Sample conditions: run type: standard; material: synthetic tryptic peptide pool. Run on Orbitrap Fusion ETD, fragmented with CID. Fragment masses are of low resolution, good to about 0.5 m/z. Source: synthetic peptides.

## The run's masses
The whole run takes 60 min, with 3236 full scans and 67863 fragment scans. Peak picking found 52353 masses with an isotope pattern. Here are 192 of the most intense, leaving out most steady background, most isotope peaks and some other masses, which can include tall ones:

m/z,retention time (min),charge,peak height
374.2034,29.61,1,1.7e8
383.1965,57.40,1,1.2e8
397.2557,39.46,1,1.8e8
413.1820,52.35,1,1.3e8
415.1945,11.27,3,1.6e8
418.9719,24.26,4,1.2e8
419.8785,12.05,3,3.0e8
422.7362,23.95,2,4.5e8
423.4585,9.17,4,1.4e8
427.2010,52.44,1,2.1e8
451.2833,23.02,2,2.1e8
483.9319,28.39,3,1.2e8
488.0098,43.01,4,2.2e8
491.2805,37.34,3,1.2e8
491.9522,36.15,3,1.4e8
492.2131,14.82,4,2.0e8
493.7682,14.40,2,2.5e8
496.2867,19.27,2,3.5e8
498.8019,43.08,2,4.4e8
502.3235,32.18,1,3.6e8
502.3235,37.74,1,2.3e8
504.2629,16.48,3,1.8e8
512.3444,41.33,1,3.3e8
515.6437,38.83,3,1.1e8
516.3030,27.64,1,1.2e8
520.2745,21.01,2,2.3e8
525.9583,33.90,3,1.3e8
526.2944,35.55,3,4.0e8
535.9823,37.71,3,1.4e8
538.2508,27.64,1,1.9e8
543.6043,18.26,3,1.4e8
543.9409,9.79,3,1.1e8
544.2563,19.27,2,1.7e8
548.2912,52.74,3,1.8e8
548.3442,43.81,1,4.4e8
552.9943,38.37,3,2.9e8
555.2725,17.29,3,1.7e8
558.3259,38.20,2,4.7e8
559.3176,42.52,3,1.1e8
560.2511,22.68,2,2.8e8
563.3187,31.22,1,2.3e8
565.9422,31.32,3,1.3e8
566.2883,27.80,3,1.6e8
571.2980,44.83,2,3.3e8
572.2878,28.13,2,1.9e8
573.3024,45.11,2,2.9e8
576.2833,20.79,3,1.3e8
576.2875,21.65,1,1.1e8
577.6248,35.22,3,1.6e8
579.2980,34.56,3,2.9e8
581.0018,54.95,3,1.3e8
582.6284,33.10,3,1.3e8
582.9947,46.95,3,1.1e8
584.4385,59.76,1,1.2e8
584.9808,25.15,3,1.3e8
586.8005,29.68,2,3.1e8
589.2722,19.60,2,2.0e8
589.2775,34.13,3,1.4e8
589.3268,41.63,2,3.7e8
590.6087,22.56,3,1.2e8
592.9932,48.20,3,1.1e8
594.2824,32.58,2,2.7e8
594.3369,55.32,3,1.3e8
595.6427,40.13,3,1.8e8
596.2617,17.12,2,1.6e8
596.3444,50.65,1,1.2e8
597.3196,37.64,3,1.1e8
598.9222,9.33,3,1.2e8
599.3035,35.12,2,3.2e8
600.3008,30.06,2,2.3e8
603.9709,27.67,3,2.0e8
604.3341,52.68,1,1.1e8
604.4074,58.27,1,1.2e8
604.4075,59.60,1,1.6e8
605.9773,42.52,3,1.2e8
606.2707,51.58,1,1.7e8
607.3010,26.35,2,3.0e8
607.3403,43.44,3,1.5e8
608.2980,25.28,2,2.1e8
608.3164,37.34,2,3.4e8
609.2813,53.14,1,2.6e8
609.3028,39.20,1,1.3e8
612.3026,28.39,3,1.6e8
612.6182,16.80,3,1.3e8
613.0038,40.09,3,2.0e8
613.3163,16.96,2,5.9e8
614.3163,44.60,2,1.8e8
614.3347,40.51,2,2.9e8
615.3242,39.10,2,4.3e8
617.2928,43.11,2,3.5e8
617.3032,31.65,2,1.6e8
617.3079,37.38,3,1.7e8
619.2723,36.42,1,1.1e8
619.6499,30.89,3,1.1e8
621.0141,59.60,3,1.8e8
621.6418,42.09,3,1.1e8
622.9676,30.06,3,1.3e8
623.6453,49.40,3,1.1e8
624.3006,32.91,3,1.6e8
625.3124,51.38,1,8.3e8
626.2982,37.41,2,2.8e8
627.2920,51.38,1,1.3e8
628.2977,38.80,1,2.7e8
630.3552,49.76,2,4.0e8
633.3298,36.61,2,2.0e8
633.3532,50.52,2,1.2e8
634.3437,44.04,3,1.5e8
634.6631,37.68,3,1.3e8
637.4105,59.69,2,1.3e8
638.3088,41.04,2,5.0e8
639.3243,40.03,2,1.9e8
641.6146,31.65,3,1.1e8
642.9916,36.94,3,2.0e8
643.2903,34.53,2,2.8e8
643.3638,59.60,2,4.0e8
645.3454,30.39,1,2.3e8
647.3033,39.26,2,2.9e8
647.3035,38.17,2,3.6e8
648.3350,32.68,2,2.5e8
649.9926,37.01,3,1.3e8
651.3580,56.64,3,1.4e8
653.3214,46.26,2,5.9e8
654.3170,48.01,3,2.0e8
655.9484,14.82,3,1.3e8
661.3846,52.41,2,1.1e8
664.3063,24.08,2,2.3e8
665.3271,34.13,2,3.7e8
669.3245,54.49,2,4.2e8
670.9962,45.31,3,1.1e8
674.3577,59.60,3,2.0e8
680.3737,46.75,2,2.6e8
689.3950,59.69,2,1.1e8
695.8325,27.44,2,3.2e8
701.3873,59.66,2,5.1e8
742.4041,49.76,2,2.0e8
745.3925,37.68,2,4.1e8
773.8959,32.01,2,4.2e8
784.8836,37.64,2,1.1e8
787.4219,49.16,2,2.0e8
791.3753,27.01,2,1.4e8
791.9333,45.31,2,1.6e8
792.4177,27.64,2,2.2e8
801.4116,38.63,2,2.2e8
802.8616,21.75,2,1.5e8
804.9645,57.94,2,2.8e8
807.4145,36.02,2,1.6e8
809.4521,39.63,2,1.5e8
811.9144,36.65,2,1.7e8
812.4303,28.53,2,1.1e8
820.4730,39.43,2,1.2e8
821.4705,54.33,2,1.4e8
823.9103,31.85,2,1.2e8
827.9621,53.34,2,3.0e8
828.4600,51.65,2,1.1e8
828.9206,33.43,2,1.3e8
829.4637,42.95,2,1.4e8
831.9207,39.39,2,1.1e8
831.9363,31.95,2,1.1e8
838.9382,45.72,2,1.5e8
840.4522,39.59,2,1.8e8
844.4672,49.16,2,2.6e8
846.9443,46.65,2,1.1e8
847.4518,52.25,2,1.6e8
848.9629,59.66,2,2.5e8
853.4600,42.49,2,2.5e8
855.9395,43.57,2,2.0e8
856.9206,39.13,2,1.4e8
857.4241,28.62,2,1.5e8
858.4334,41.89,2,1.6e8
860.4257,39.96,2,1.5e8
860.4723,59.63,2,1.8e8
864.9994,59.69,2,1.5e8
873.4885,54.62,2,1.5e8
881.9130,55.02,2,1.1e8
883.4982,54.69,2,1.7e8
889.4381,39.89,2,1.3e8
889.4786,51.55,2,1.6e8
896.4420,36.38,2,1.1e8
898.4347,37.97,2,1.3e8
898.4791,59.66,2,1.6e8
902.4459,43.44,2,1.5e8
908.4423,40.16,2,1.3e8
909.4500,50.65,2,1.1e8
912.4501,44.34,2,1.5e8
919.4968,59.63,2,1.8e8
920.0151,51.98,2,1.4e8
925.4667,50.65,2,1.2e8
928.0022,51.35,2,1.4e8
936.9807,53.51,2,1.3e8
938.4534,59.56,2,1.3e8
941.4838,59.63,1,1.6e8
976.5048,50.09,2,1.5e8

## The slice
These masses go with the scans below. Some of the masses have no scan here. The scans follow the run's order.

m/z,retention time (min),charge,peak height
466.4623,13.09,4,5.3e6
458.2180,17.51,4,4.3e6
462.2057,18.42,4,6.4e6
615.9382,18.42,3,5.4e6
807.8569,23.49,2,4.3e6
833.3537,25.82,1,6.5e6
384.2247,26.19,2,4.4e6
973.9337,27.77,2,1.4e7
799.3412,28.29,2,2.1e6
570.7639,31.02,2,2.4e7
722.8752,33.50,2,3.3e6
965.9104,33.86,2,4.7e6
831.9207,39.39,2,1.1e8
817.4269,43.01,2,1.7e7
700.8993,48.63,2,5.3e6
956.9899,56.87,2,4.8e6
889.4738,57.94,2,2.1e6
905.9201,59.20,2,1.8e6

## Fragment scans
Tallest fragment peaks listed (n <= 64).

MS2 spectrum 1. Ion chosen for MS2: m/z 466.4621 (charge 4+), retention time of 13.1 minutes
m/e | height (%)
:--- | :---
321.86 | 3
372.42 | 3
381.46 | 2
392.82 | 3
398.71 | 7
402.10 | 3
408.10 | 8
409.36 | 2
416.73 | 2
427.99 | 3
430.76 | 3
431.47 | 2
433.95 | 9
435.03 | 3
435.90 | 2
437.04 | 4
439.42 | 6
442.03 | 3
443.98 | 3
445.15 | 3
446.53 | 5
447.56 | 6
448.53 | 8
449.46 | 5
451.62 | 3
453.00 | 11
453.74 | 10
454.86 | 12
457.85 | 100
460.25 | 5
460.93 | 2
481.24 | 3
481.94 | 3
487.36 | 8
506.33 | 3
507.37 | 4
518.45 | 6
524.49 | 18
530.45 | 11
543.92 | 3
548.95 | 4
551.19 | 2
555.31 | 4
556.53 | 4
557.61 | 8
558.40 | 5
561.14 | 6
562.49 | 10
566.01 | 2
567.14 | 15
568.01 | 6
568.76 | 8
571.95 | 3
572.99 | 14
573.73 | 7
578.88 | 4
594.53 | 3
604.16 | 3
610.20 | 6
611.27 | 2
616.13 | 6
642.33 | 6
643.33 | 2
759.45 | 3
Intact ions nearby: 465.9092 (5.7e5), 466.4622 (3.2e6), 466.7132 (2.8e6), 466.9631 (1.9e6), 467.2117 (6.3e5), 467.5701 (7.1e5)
Assignment: C(+57.02)NEC(+57.02)GKTFSHSAHLSK (near certain, 98%)
Ions assigned:
y8(2+)	433.95
y14(3+)	530.45
y5	555.31
b15(3+)	572.99
y6	642.33
y6 13C	643.33

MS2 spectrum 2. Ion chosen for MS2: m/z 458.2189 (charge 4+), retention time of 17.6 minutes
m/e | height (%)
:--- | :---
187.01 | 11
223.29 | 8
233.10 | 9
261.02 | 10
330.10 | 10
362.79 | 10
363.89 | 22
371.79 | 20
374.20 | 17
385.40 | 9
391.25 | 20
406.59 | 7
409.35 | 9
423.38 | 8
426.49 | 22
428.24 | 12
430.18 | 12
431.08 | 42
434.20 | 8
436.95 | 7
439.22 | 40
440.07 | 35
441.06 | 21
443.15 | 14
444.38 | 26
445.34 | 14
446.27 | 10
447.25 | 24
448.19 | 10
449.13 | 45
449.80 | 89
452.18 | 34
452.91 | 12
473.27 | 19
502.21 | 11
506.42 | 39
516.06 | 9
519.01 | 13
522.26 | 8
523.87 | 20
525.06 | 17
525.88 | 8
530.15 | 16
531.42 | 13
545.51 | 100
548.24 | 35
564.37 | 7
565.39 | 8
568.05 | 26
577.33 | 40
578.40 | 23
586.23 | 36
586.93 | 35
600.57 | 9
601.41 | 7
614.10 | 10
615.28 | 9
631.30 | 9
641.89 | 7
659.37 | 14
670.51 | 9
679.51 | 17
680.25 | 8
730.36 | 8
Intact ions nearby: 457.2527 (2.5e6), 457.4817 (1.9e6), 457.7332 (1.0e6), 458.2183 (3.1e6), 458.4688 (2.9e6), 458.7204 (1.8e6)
Assignment: no confident match

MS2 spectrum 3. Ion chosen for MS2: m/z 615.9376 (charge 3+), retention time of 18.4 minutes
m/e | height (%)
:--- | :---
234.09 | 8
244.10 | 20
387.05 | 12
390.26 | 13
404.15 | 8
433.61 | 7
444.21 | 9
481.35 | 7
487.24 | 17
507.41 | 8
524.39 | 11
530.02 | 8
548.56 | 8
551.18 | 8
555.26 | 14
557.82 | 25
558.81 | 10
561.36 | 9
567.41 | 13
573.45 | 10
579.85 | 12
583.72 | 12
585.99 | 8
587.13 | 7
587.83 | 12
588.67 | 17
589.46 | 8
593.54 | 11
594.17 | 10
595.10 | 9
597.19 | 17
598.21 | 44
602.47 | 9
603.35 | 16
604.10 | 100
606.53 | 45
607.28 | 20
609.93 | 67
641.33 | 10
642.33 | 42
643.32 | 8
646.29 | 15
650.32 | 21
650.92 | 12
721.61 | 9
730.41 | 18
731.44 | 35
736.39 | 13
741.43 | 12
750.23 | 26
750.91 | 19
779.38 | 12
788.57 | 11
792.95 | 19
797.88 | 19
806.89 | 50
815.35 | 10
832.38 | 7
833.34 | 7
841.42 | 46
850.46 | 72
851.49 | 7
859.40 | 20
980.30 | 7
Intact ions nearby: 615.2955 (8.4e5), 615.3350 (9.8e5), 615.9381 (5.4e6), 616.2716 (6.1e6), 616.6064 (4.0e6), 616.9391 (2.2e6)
Against scan 1, this peptide measures about 17.03 Da lighter. Recurring here: that scan's y5, y6 and y8(2+).
Assignment: C(+39.99)NEC(+57.02)GKTFSHSAHLSK (very likely, 85%)
Ions assigned:
y2	234.09
b3	387.05
y7(2+)	390.26
y8(2+)	433.61
y9(2+)	507.41
b4-NH3	530.02
y5	555.26
y10(2+)	557.82
b5-H2O	585.99
b5	604.10
parent-H2O(3+)	609.93
y6	642.33
y6 13C	643.32
b11(2+)	646.29
y12(2+)	650.32
y13(2+)	730.41
b13-H2O(2+)	741.43
b13(2+)	750.23
y7	779.38
b14(2+)	806.89
b15-H2O(2+)	841.42
b15(2+)	850.46
b8	980.30

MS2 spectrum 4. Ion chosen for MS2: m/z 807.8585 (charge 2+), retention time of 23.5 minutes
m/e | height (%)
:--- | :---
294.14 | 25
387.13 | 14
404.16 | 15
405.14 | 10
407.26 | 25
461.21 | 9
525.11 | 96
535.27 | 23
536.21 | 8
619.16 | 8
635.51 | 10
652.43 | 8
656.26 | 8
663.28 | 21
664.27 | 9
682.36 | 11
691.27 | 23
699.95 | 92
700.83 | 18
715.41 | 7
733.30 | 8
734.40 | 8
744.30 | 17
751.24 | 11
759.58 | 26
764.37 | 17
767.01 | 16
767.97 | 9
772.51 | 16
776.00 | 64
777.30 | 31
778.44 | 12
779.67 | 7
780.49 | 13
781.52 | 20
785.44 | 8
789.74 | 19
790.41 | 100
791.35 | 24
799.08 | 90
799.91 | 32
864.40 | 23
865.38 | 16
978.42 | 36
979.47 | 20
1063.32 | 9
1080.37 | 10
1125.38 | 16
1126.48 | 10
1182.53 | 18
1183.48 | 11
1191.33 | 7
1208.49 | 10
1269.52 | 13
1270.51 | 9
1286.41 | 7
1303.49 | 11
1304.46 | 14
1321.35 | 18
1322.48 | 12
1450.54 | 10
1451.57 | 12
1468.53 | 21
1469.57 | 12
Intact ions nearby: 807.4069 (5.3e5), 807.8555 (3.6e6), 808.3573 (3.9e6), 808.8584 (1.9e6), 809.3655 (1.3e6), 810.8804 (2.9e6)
Assignment: ESEGSM(+15.99)NSNQQLFK (near certain, 99%)
Ions assigned:
y2	294.14
y3	407.26
y4	535.27
y4 13C	536.21
b6-H2O	619.16
y11(2+)	635.51
y5	663.28
y5 13C	664.27
y12(2+)	699.95
b7	751.24
y6	777.30
y6 13C	778.44
parent-H2O(2+)	799.08
y7	864.40
y7 13C	865.38
y8	978.42
y8 13C	979.47
b10-NH3	1063.32
b10	1080.37
y9	1125.38
y9 13C	1126.48
b11-NH3	1191.33
b11	1208.49
y11	1269.52
y11 13C	1270.51
b12-H2O	1303.49
b12-NH3	1304.46
b12	1321.35
b12 13C	1322.48
b13-H2O	1450.54
b13-NH3	1451.57
b13	1468.53
b13 13C	1469.57

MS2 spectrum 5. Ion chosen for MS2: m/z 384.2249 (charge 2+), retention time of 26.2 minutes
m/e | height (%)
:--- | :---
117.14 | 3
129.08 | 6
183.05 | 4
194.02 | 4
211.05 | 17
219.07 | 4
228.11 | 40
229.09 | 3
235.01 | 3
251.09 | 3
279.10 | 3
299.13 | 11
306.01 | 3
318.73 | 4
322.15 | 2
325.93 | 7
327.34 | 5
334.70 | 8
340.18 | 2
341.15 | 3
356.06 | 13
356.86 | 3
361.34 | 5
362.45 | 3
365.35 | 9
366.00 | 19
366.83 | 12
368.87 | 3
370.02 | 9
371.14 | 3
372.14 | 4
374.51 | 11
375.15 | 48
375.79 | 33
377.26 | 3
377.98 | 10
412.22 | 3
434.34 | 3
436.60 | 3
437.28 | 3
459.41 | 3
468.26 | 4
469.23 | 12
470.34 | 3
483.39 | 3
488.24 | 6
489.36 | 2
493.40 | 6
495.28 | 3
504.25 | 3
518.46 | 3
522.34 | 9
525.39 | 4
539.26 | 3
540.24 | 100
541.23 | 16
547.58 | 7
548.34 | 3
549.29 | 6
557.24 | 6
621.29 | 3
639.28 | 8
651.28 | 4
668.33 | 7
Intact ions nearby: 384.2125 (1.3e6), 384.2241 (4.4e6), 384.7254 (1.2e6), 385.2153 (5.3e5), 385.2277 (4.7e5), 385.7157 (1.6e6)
Assignment: VQALHSL (near certain, 99%)
Ions assigned:
b2-NH3	211.05
y2	219.07
b2	228.11
b3	299.13
y6(2+)	334.70
y3	356.06
parent-H2O(2+)	375.15
b4	412.22
y4	469.23
y4 13C	470.34
y5-H2O	522.34
y5	540.24
y5 13C	541.23
b5	549.29
y6-NH3	651.28
y6	668.33

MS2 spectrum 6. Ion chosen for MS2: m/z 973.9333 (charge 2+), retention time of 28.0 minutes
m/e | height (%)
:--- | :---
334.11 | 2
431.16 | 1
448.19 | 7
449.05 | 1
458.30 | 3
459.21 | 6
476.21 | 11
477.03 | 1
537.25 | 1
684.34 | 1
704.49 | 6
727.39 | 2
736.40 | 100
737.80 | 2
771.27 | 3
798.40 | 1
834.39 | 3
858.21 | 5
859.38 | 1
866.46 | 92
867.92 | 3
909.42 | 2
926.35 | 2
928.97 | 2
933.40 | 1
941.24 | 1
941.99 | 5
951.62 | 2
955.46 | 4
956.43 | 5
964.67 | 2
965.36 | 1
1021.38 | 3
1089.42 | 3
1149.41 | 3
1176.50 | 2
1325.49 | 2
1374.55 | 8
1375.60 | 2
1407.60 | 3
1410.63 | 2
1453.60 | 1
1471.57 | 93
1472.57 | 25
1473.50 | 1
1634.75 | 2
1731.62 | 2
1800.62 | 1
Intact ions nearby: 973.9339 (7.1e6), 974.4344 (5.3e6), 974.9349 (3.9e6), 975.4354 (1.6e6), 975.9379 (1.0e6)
Assignment: TNPYPPQQYSSFQM(+15.99)DK (near certain, 99%)
Ions assigned:
a4	448.19
b4-H2O	458.30
b4-NH3	459.21
b4	476.21
b4 13C	477.03
y4	537.25
y12(2+)	736.40
y6	771.27
y7	858.21
y7 13C	859.38
y14(2+)	866.46
b8-NH3	909.42
b8	926.35
y8	1021.38
b9	1089.42
y9	1149.41
b10	1176.50
y11	1374.55
y11 13C	1375.60
b12	1410.63
y12-H2O	1453.60
y12	1471.57
y12 13C	1472.57

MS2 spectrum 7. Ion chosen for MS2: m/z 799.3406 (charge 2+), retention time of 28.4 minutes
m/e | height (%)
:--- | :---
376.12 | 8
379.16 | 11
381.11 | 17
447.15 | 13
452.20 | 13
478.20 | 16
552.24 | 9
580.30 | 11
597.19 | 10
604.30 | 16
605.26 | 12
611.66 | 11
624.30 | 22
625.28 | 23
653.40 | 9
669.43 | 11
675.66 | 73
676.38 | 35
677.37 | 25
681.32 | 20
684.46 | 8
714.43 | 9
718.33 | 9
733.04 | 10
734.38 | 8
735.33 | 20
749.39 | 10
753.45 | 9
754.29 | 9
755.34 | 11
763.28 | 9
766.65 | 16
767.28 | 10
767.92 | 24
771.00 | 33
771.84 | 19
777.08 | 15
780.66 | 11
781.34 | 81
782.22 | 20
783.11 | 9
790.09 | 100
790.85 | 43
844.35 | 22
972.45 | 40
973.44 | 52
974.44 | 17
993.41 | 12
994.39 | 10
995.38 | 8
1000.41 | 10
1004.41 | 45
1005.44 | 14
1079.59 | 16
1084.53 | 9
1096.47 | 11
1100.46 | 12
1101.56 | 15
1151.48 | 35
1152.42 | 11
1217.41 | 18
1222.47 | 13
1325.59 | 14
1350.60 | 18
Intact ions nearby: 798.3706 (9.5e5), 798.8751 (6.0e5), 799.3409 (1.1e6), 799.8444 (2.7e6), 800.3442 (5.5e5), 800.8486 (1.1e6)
Assignment: DEMAFC(+57.02)YTQAPHK (near certain, 99%)
Ions assigned:
b3	376.12
y3	381.11
b4	447.15
y4	452.20
y5	580.30
y6	681.32
b6	754.29
parent-H2O(2+)	790.09
y7	844.35
b8-H2O	1000.41
y8	1004.41
y8 13C	1005.44
y9	1151.48
y9 13C	1152.42
b10	1217.41
y10	1222.47

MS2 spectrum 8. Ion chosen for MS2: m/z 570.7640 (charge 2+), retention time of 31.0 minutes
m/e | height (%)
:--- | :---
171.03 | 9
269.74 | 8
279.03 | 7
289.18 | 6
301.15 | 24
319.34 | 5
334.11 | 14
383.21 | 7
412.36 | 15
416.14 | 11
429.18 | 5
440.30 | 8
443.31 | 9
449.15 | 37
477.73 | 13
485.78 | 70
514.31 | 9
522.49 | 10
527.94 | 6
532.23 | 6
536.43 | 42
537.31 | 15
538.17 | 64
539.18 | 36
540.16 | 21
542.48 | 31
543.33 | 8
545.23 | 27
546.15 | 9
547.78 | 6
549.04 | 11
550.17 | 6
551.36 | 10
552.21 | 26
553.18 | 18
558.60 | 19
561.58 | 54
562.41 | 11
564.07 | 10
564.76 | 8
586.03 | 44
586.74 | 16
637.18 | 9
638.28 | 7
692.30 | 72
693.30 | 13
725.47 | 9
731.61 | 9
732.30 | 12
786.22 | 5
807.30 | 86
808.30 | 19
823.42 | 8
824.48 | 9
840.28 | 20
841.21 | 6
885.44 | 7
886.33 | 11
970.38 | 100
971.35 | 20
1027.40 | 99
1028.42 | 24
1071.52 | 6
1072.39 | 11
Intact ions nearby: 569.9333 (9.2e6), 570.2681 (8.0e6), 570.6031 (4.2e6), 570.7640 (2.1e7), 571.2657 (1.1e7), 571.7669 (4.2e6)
Assignment: IGYDFEDGPK (near certain, 99%)
Ions assigned:
b2	171.03
y3	301.15
b3	334.11
y4	416.14
b4	449.15
y8(2+)	485.78
y9(2+)	514.31
y5	545.23
y5 13C	546.15
parent-H2O(2+)	561.58
y6	692.30
y6 13C	693.30
y7	807.30
y7 13C	808.30
b7	840.28
b7 13C	841.21
y8	970.38
y8 13C	971.35
y9	1027.40
y9 13C	1028.42

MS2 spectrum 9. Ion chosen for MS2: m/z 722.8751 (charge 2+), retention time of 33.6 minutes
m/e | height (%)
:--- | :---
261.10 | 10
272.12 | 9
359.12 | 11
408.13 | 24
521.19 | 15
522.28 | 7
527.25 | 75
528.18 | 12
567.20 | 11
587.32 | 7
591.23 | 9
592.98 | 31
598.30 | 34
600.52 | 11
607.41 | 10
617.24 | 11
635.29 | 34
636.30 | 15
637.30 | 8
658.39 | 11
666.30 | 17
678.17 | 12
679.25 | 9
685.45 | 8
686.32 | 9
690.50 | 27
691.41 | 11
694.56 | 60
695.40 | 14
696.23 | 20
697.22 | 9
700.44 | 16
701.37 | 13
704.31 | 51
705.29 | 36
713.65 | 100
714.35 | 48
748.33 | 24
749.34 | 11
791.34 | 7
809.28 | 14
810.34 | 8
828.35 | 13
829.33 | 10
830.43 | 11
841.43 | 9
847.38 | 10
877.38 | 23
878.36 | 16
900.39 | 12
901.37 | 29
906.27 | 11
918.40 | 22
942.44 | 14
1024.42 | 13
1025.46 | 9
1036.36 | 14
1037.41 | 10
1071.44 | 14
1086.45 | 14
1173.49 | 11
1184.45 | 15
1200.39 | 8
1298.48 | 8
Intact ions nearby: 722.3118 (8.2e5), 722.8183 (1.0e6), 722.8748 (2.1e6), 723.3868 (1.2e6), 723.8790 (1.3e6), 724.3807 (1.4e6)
Assignment: LFLENTEAPASPR (near certain, 99%)
Ions assigned:
b2	261.10
y2	272.12
y3	359.12
y5	527.25
y5 13C	528.18
y11(2+)	592.98
y6	598.30
b5	617.24
y12(2+)	666.30
parent-H2O(2+)	713.65
y8	828.35
b7-NH3	830.43
b7	847.38
b8-H2O	900.39
b8-NH3	901.37
b8	918.40
y9	942.44
y10	1071.44
b10	1086.45
b11	1173.49
y11	1184.45

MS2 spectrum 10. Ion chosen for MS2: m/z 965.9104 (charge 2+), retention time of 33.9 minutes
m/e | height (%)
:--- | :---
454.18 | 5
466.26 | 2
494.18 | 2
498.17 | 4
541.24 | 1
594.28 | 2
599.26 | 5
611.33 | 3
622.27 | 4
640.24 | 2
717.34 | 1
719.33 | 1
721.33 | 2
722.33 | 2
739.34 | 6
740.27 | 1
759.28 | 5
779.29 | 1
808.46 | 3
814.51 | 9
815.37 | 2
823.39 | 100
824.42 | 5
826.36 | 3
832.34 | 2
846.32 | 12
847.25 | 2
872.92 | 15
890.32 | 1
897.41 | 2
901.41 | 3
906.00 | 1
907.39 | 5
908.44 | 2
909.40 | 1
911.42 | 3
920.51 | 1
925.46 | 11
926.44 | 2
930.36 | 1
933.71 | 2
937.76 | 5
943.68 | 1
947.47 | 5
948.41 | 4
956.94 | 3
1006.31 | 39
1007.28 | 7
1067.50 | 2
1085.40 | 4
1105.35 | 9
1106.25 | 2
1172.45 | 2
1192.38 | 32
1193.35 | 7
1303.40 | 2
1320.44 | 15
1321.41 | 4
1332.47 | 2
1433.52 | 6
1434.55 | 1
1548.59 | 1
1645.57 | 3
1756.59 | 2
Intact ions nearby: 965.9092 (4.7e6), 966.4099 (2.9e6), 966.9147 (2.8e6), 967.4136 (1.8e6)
Assignment: ADVPDLQSVC(+57.02)SC(+57.02)TC(+57.02)YR (near certain, 99%)
Ions assigned:
y4	599.26
b6	611.33
b7-H2O	721.33
b7	739.34
b7 13C	740.27
y5	759.28
b8-H2O	808.46
y13-H2O(2+)	814.51
y13(2+)	823.39
b8	826.36
y6	846.32
y6 13C	847.25
y14(2+)	872.92
b9-H2O	907.39
b9	925.46
b9 13C	926.44
parent-H2O(2+)	956.94
y7	1006.31
y7 13C	1007.28
b10	1085.40
y8	1105.35
y8 13C	1106.25
b11	1172.45
y9	1192.38
y9 13C	1193.35
y10	1320.44
y10 13C	1321.41
b12	1332.47
y13	1645.57

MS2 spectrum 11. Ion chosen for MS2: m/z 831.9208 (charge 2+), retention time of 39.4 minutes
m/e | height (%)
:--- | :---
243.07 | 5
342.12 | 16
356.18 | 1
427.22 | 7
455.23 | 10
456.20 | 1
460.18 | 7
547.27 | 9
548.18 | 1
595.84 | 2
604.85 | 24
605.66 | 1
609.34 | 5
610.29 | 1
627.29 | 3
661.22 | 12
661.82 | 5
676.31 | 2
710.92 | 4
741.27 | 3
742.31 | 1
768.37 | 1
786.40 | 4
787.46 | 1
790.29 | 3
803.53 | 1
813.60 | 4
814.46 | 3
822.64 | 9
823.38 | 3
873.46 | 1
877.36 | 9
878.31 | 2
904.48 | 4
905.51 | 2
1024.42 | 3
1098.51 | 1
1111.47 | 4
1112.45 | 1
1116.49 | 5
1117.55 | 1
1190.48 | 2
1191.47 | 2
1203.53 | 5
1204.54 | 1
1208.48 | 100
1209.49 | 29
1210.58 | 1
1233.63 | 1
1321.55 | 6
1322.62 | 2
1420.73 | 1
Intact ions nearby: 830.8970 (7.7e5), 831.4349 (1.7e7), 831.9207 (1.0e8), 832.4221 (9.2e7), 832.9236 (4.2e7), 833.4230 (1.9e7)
Assignment: LEVLPSFSNESPTSR (near certain, 99%)
Ions assigned:
b2	243.07
b3	342.12
a4	427.22
b4	455.23
b4 13C	456.20
y4	460.18
y5	547.27
y5 13C	548.18
y11(2+)	604.85
y12(2+)	661.22
y6	676.31
y13(2+)	710.92
b7-H2O	768.37
b7	786.40
b7 13C	787.46
y7	790.29
parent-H2O(2+)	822.64
b8	873.46
y8	877.36
y8 13C	878.31
y9	1024.42
b10-H2O	1098.51
y10	1111.47
y10 13C	1112.45
b10	1116.49
b10 13C	1117.55
b11	1203.53
b11 13C	1204.54
y11	1208.48
y11 13C	1209.49
y12	1321.55
y12 13C	1322.62

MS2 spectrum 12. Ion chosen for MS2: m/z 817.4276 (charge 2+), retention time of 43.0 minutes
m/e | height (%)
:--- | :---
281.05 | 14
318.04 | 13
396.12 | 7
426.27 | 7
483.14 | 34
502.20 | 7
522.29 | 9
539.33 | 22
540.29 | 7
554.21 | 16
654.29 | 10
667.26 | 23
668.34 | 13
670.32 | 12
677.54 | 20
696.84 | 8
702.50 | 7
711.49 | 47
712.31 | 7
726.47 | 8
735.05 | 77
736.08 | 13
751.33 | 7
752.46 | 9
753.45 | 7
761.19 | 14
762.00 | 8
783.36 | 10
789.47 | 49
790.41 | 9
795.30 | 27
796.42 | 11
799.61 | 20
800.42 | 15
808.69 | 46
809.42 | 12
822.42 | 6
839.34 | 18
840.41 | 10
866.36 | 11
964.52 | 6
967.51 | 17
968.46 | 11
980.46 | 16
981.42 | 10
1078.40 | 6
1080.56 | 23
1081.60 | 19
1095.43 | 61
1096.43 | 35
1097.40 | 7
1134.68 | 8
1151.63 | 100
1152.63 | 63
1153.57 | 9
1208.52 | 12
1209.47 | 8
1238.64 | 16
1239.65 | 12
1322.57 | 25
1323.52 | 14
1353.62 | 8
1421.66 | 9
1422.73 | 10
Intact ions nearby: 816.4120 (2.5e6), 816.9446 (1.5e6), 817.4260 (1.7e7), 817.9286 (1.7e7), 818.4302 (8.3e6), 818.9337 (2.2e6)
Assignment: LVVNIDNAKLASDDF (near certain, 99%)
Ions assigned:
y2	281.05
y3	396.12
b4	426.27
y4	483.14
b5-NH3	522.29
b5	539.33
b5 13C	540.29
y5	554.21
b6	654.29
y6	667.26
b13(2+)	677.54
y13-H2O(2+)	702.50
y13(2+)	711.49
b14(2+)	735.05
b7-NH3	751.33
y7	795.30
y7 13C	796.42
parent-H2O(2+)	808.69
b8-NH3	822.42
b8	839.34
b8 13C	840.41
y8	866.36
b9	967.51
b9 13C	968.46
y9	980.46
y9 13C	981.42
y10-NH3	1078.40
b10	1080.56
b10 13C	1081.60
y10	1095.43
y10 13C	1096.43
b11-NH3	1134.68
b11	1151.63
b11 13C	1152.63
y11	1208.52
y11 13C	1209.47
b12	1238.64
b12 13C	1239.65
y12	1322.57
y12 13C	1323.52
b13	1353.62
y13	1421.66
y13 13C	1422.73

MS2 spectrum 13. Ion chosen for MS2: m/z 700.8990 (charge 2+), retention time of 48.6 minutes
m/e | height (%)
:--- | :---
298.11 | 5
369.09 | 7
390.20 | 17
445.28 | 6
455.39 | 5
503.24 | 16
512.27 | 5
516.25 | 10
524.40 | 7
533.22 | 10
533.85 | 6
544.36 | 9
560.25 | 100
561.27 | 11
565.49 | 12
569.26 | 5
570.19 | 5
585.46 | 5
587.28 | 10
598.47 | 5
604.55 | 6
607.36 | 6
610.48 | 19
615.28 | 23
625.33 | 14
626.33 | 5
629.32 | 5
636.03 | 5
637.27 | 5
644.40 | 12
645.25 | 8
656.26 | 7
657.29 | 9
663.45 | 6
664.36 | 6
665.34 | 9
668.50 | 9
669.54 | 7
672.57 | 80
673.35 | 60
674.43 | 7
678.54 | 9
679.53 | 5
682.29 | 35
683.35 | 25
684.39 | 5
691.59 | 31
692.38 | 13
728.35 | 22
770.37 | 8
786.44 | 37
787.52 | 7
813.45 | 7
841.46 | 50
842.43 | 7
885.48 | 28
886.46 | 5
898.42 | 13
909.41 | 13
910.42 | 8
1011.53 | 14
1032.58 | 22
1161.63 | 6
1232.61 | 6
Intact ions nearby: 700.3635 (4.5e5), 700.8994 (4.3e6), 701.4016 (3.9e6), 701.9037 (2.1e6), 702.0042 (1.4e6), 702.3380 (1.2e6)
Assignment: APAEFVLLGITNR (near certain, 99%)
Ions assigned:
b4	369.09
y3	390.20
y4	503.24
b5	516.25
y5	560.25
y5 13C	561.27
a6	587.28
b6	615.28
y12(2+)	665.34
y6	673.35
y6 13C	674.43
parent-H2O(2+)	691.59
b7	728.35
y7	786.44
y7 13C	787.52
a8	813.45
b8	841.46
b8 13C	842.43
y8	885.48
y8 13C	886.46
b9	898.42
b10	1011.53
y9	1032.58
y10	1161.63
y11	1232.61

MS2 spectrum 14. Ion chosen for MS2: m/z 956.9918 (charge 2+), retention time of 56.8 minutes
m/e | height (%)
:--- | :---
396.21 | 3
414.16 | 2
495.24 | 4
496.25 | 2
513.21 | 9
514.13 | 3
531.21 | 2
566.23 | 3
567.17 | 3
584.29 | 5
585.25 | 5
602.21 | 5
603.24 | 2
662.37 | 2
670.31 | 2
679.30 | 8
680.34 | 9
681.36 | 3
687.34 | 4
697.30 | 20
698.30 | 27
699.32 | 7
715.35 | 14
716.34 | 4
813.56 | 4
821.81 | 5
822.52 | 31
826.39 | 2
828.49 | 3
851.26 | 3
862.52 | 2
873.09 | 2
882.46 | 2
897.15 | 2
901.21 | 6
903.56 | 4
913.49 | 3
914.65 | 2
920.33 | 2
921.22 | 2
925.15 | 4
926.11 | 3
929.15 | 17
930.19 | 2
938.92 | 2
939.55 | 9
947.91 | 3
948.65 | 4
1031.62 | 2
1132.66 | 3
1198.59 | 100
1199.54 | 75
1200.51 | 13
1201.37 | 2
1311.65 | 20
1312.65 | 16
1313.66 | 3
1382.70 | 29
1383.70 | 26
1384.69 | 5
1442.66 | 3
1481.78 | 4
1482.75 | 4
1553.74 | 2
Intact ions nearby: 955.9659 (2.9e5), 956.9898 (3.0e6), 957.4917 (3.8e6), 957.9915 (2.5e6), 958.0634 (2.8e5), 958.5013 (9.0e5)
Assignment: DNTTVALPC(+57.02)IYYLLEK (very likely, 90%)
Ions assigned:
b4-H2O	414.16
b5-H2O	513.21
b5	531.21
b6-H2O	584.29
b6-NH3	585.25
b6	602.21
b6 13C	603.24
a7	687.34
b7-H2O	697.30
b7-NH3	698.30
b7-NH3 13C	699.32
b7	715.35
b7 13C	716.34
y6	828.49
y9	1198.59
y9 13C	1199.54
y10	1311.65
y10 13C	1312.65
y11	1382.70
y11 13C	1383.70
y12	1481.78
y12 13C	1482.75

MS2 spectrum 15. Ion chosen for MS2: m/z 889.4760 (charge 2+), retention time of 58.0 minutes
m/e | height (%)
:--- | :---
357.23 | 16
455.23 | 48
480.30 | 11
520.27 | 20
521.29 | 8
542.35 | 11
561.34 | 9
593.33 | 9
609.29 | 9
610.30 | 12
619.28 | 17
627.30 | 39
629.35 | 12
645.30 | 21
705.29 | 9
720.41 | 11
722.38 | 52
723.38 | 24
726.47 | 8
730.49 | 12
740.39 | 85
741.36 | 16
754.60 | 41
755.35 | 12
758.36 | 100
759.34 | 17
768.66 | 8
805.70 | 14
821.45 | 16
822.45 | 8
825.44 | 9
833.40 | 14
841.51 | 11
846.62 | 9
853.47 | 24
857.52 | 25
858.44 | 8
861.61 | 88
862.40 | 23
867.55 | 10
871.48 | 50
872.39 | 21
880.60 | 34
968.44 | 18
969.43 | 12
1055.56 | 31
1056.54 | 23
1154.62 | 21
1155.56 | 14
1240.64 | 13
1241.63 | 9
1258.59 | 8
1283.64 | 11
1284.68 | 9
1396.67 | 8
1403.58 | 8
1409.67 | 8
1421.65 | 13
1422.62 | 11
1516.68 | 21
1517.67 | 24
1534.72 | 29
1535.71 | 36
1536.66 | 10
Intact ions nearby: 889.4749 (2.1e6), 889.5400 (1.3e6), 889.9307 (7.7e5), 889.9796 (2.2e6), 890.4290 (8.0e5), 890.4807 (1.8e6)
Assignment: FSFLEVSFTTVYIPK (near certain, 99%)
Ions assigned:
y3	357.23
y4	520.27
y4 13C	521.29
y5	619.28
b6-H2O	705.29
y6	720.41
b6	723.38
y7	821.45
y7 13C	822.45
parent-H2O(2+)	880.60
y8	968.44
y8 13C	969.43
y9	1055.56
y9 13C	1056.54
y10	1154.62
y10 13C	1155.56
b11-H2O	1240.64
b11-H2O 13C	1241.63
b11	1258.59
y11	1283.64
y11 13C	1284.68
y12	1396.67
b12-H2O	1403.58
b12	1421.65
b12 13C	1422.62
b13-H2O	1516.68
b13	1534.72

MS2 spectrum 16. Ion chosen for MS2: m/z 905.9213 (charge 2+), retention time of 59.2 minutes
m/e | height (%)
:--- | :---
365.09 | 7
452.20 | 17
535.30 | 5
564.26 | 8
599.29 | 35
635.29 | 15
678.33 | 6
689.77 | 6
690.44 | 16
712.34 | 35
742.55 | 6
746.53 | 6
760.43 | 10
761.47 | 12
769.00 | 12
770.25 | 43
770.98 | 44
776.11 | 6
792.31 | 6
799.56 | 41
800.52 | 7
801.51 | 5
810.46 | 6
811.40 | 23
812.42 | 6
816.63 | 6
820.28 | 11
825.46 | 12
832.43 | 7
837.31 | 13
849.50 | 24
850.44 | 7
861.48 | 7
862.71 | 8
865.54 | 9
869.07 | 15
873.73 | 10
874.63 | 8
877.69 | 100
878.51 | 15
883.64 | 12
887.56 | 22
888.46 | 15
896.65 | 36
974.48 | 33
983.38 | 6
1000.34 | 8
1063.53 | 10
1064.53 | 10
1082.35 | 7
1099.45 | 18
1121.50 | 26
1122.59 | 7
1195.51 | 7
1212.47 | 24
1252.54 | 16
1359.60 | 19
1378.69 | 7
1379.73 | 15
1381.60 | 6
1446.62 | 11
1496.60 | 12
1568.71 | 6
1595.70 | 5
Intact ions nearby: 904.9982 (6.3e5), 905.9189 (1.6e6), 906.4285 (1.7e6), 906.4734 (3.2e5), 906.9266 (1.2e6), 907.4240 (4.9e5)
Assignment: TNVDEMFYVLFSM(+15.99)AK (near certain, 99%)
Ions assigned:
y3	365.09
y4	452.20
y5	599.29
b6	690.44
y6	712.34
y7	811.40
y7 13C	812.42
b7-NH3	820.28
b7	837.31
parent-H2O(2+)	896.65
y8	974.48
b8-NH3	983.38
b8	1000.34
b9-NH3	1082.35
b9	1099.45
y9	1121.50
y9 13C	1122.59
b10-NH3	1195.51
b10	1212.47
y10	1252.54
b11	1359.60
y11	1381.60
b12	1446.62
y12	1496.60
y13	1595.70

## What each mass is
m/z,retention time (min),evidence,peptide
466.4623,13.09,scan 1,C(+57.02)NEC(+57.02)GKTFSHSAHLSK
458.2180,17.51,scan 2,unknown
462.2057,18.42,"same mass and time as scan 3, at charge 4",C(+39.99)NEC(+57.02)GKTFSHSAHLSK
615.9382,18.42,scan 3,C(+39.99)NEC(+57.02)GKTFSHSAHLSK
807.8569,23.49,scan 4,ESEGSM(+15.99)NSNQQLFK
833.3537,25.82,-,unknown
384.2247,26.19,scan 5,VQALHSL
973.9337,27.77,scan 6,TNPYPPQQYSSFQM(+15.99)DK
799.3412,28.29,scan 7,DEMAFC(+57.02)YTQAPHK
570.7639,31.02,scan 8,IGYDFEDGPK
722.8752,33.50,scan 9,LFLENTEAPASPR
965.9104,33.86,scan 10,ADVPDLQSVC(+57.02)SC(+57.02)TC(+57.02)YR
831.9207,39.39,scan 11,LEVLPSFSNESPTSR
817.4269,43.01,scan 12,LVVNIDNAKLASDDF
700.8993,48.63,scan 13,APAEFVLLGITNR
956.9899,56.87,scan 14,DNTTVALPC(+57.02)IYYLLEK
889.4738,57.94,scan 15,FSFLEVSFTTVYIPK
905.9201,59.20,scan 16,TNVDEMFYVLFSM(+15.99)AK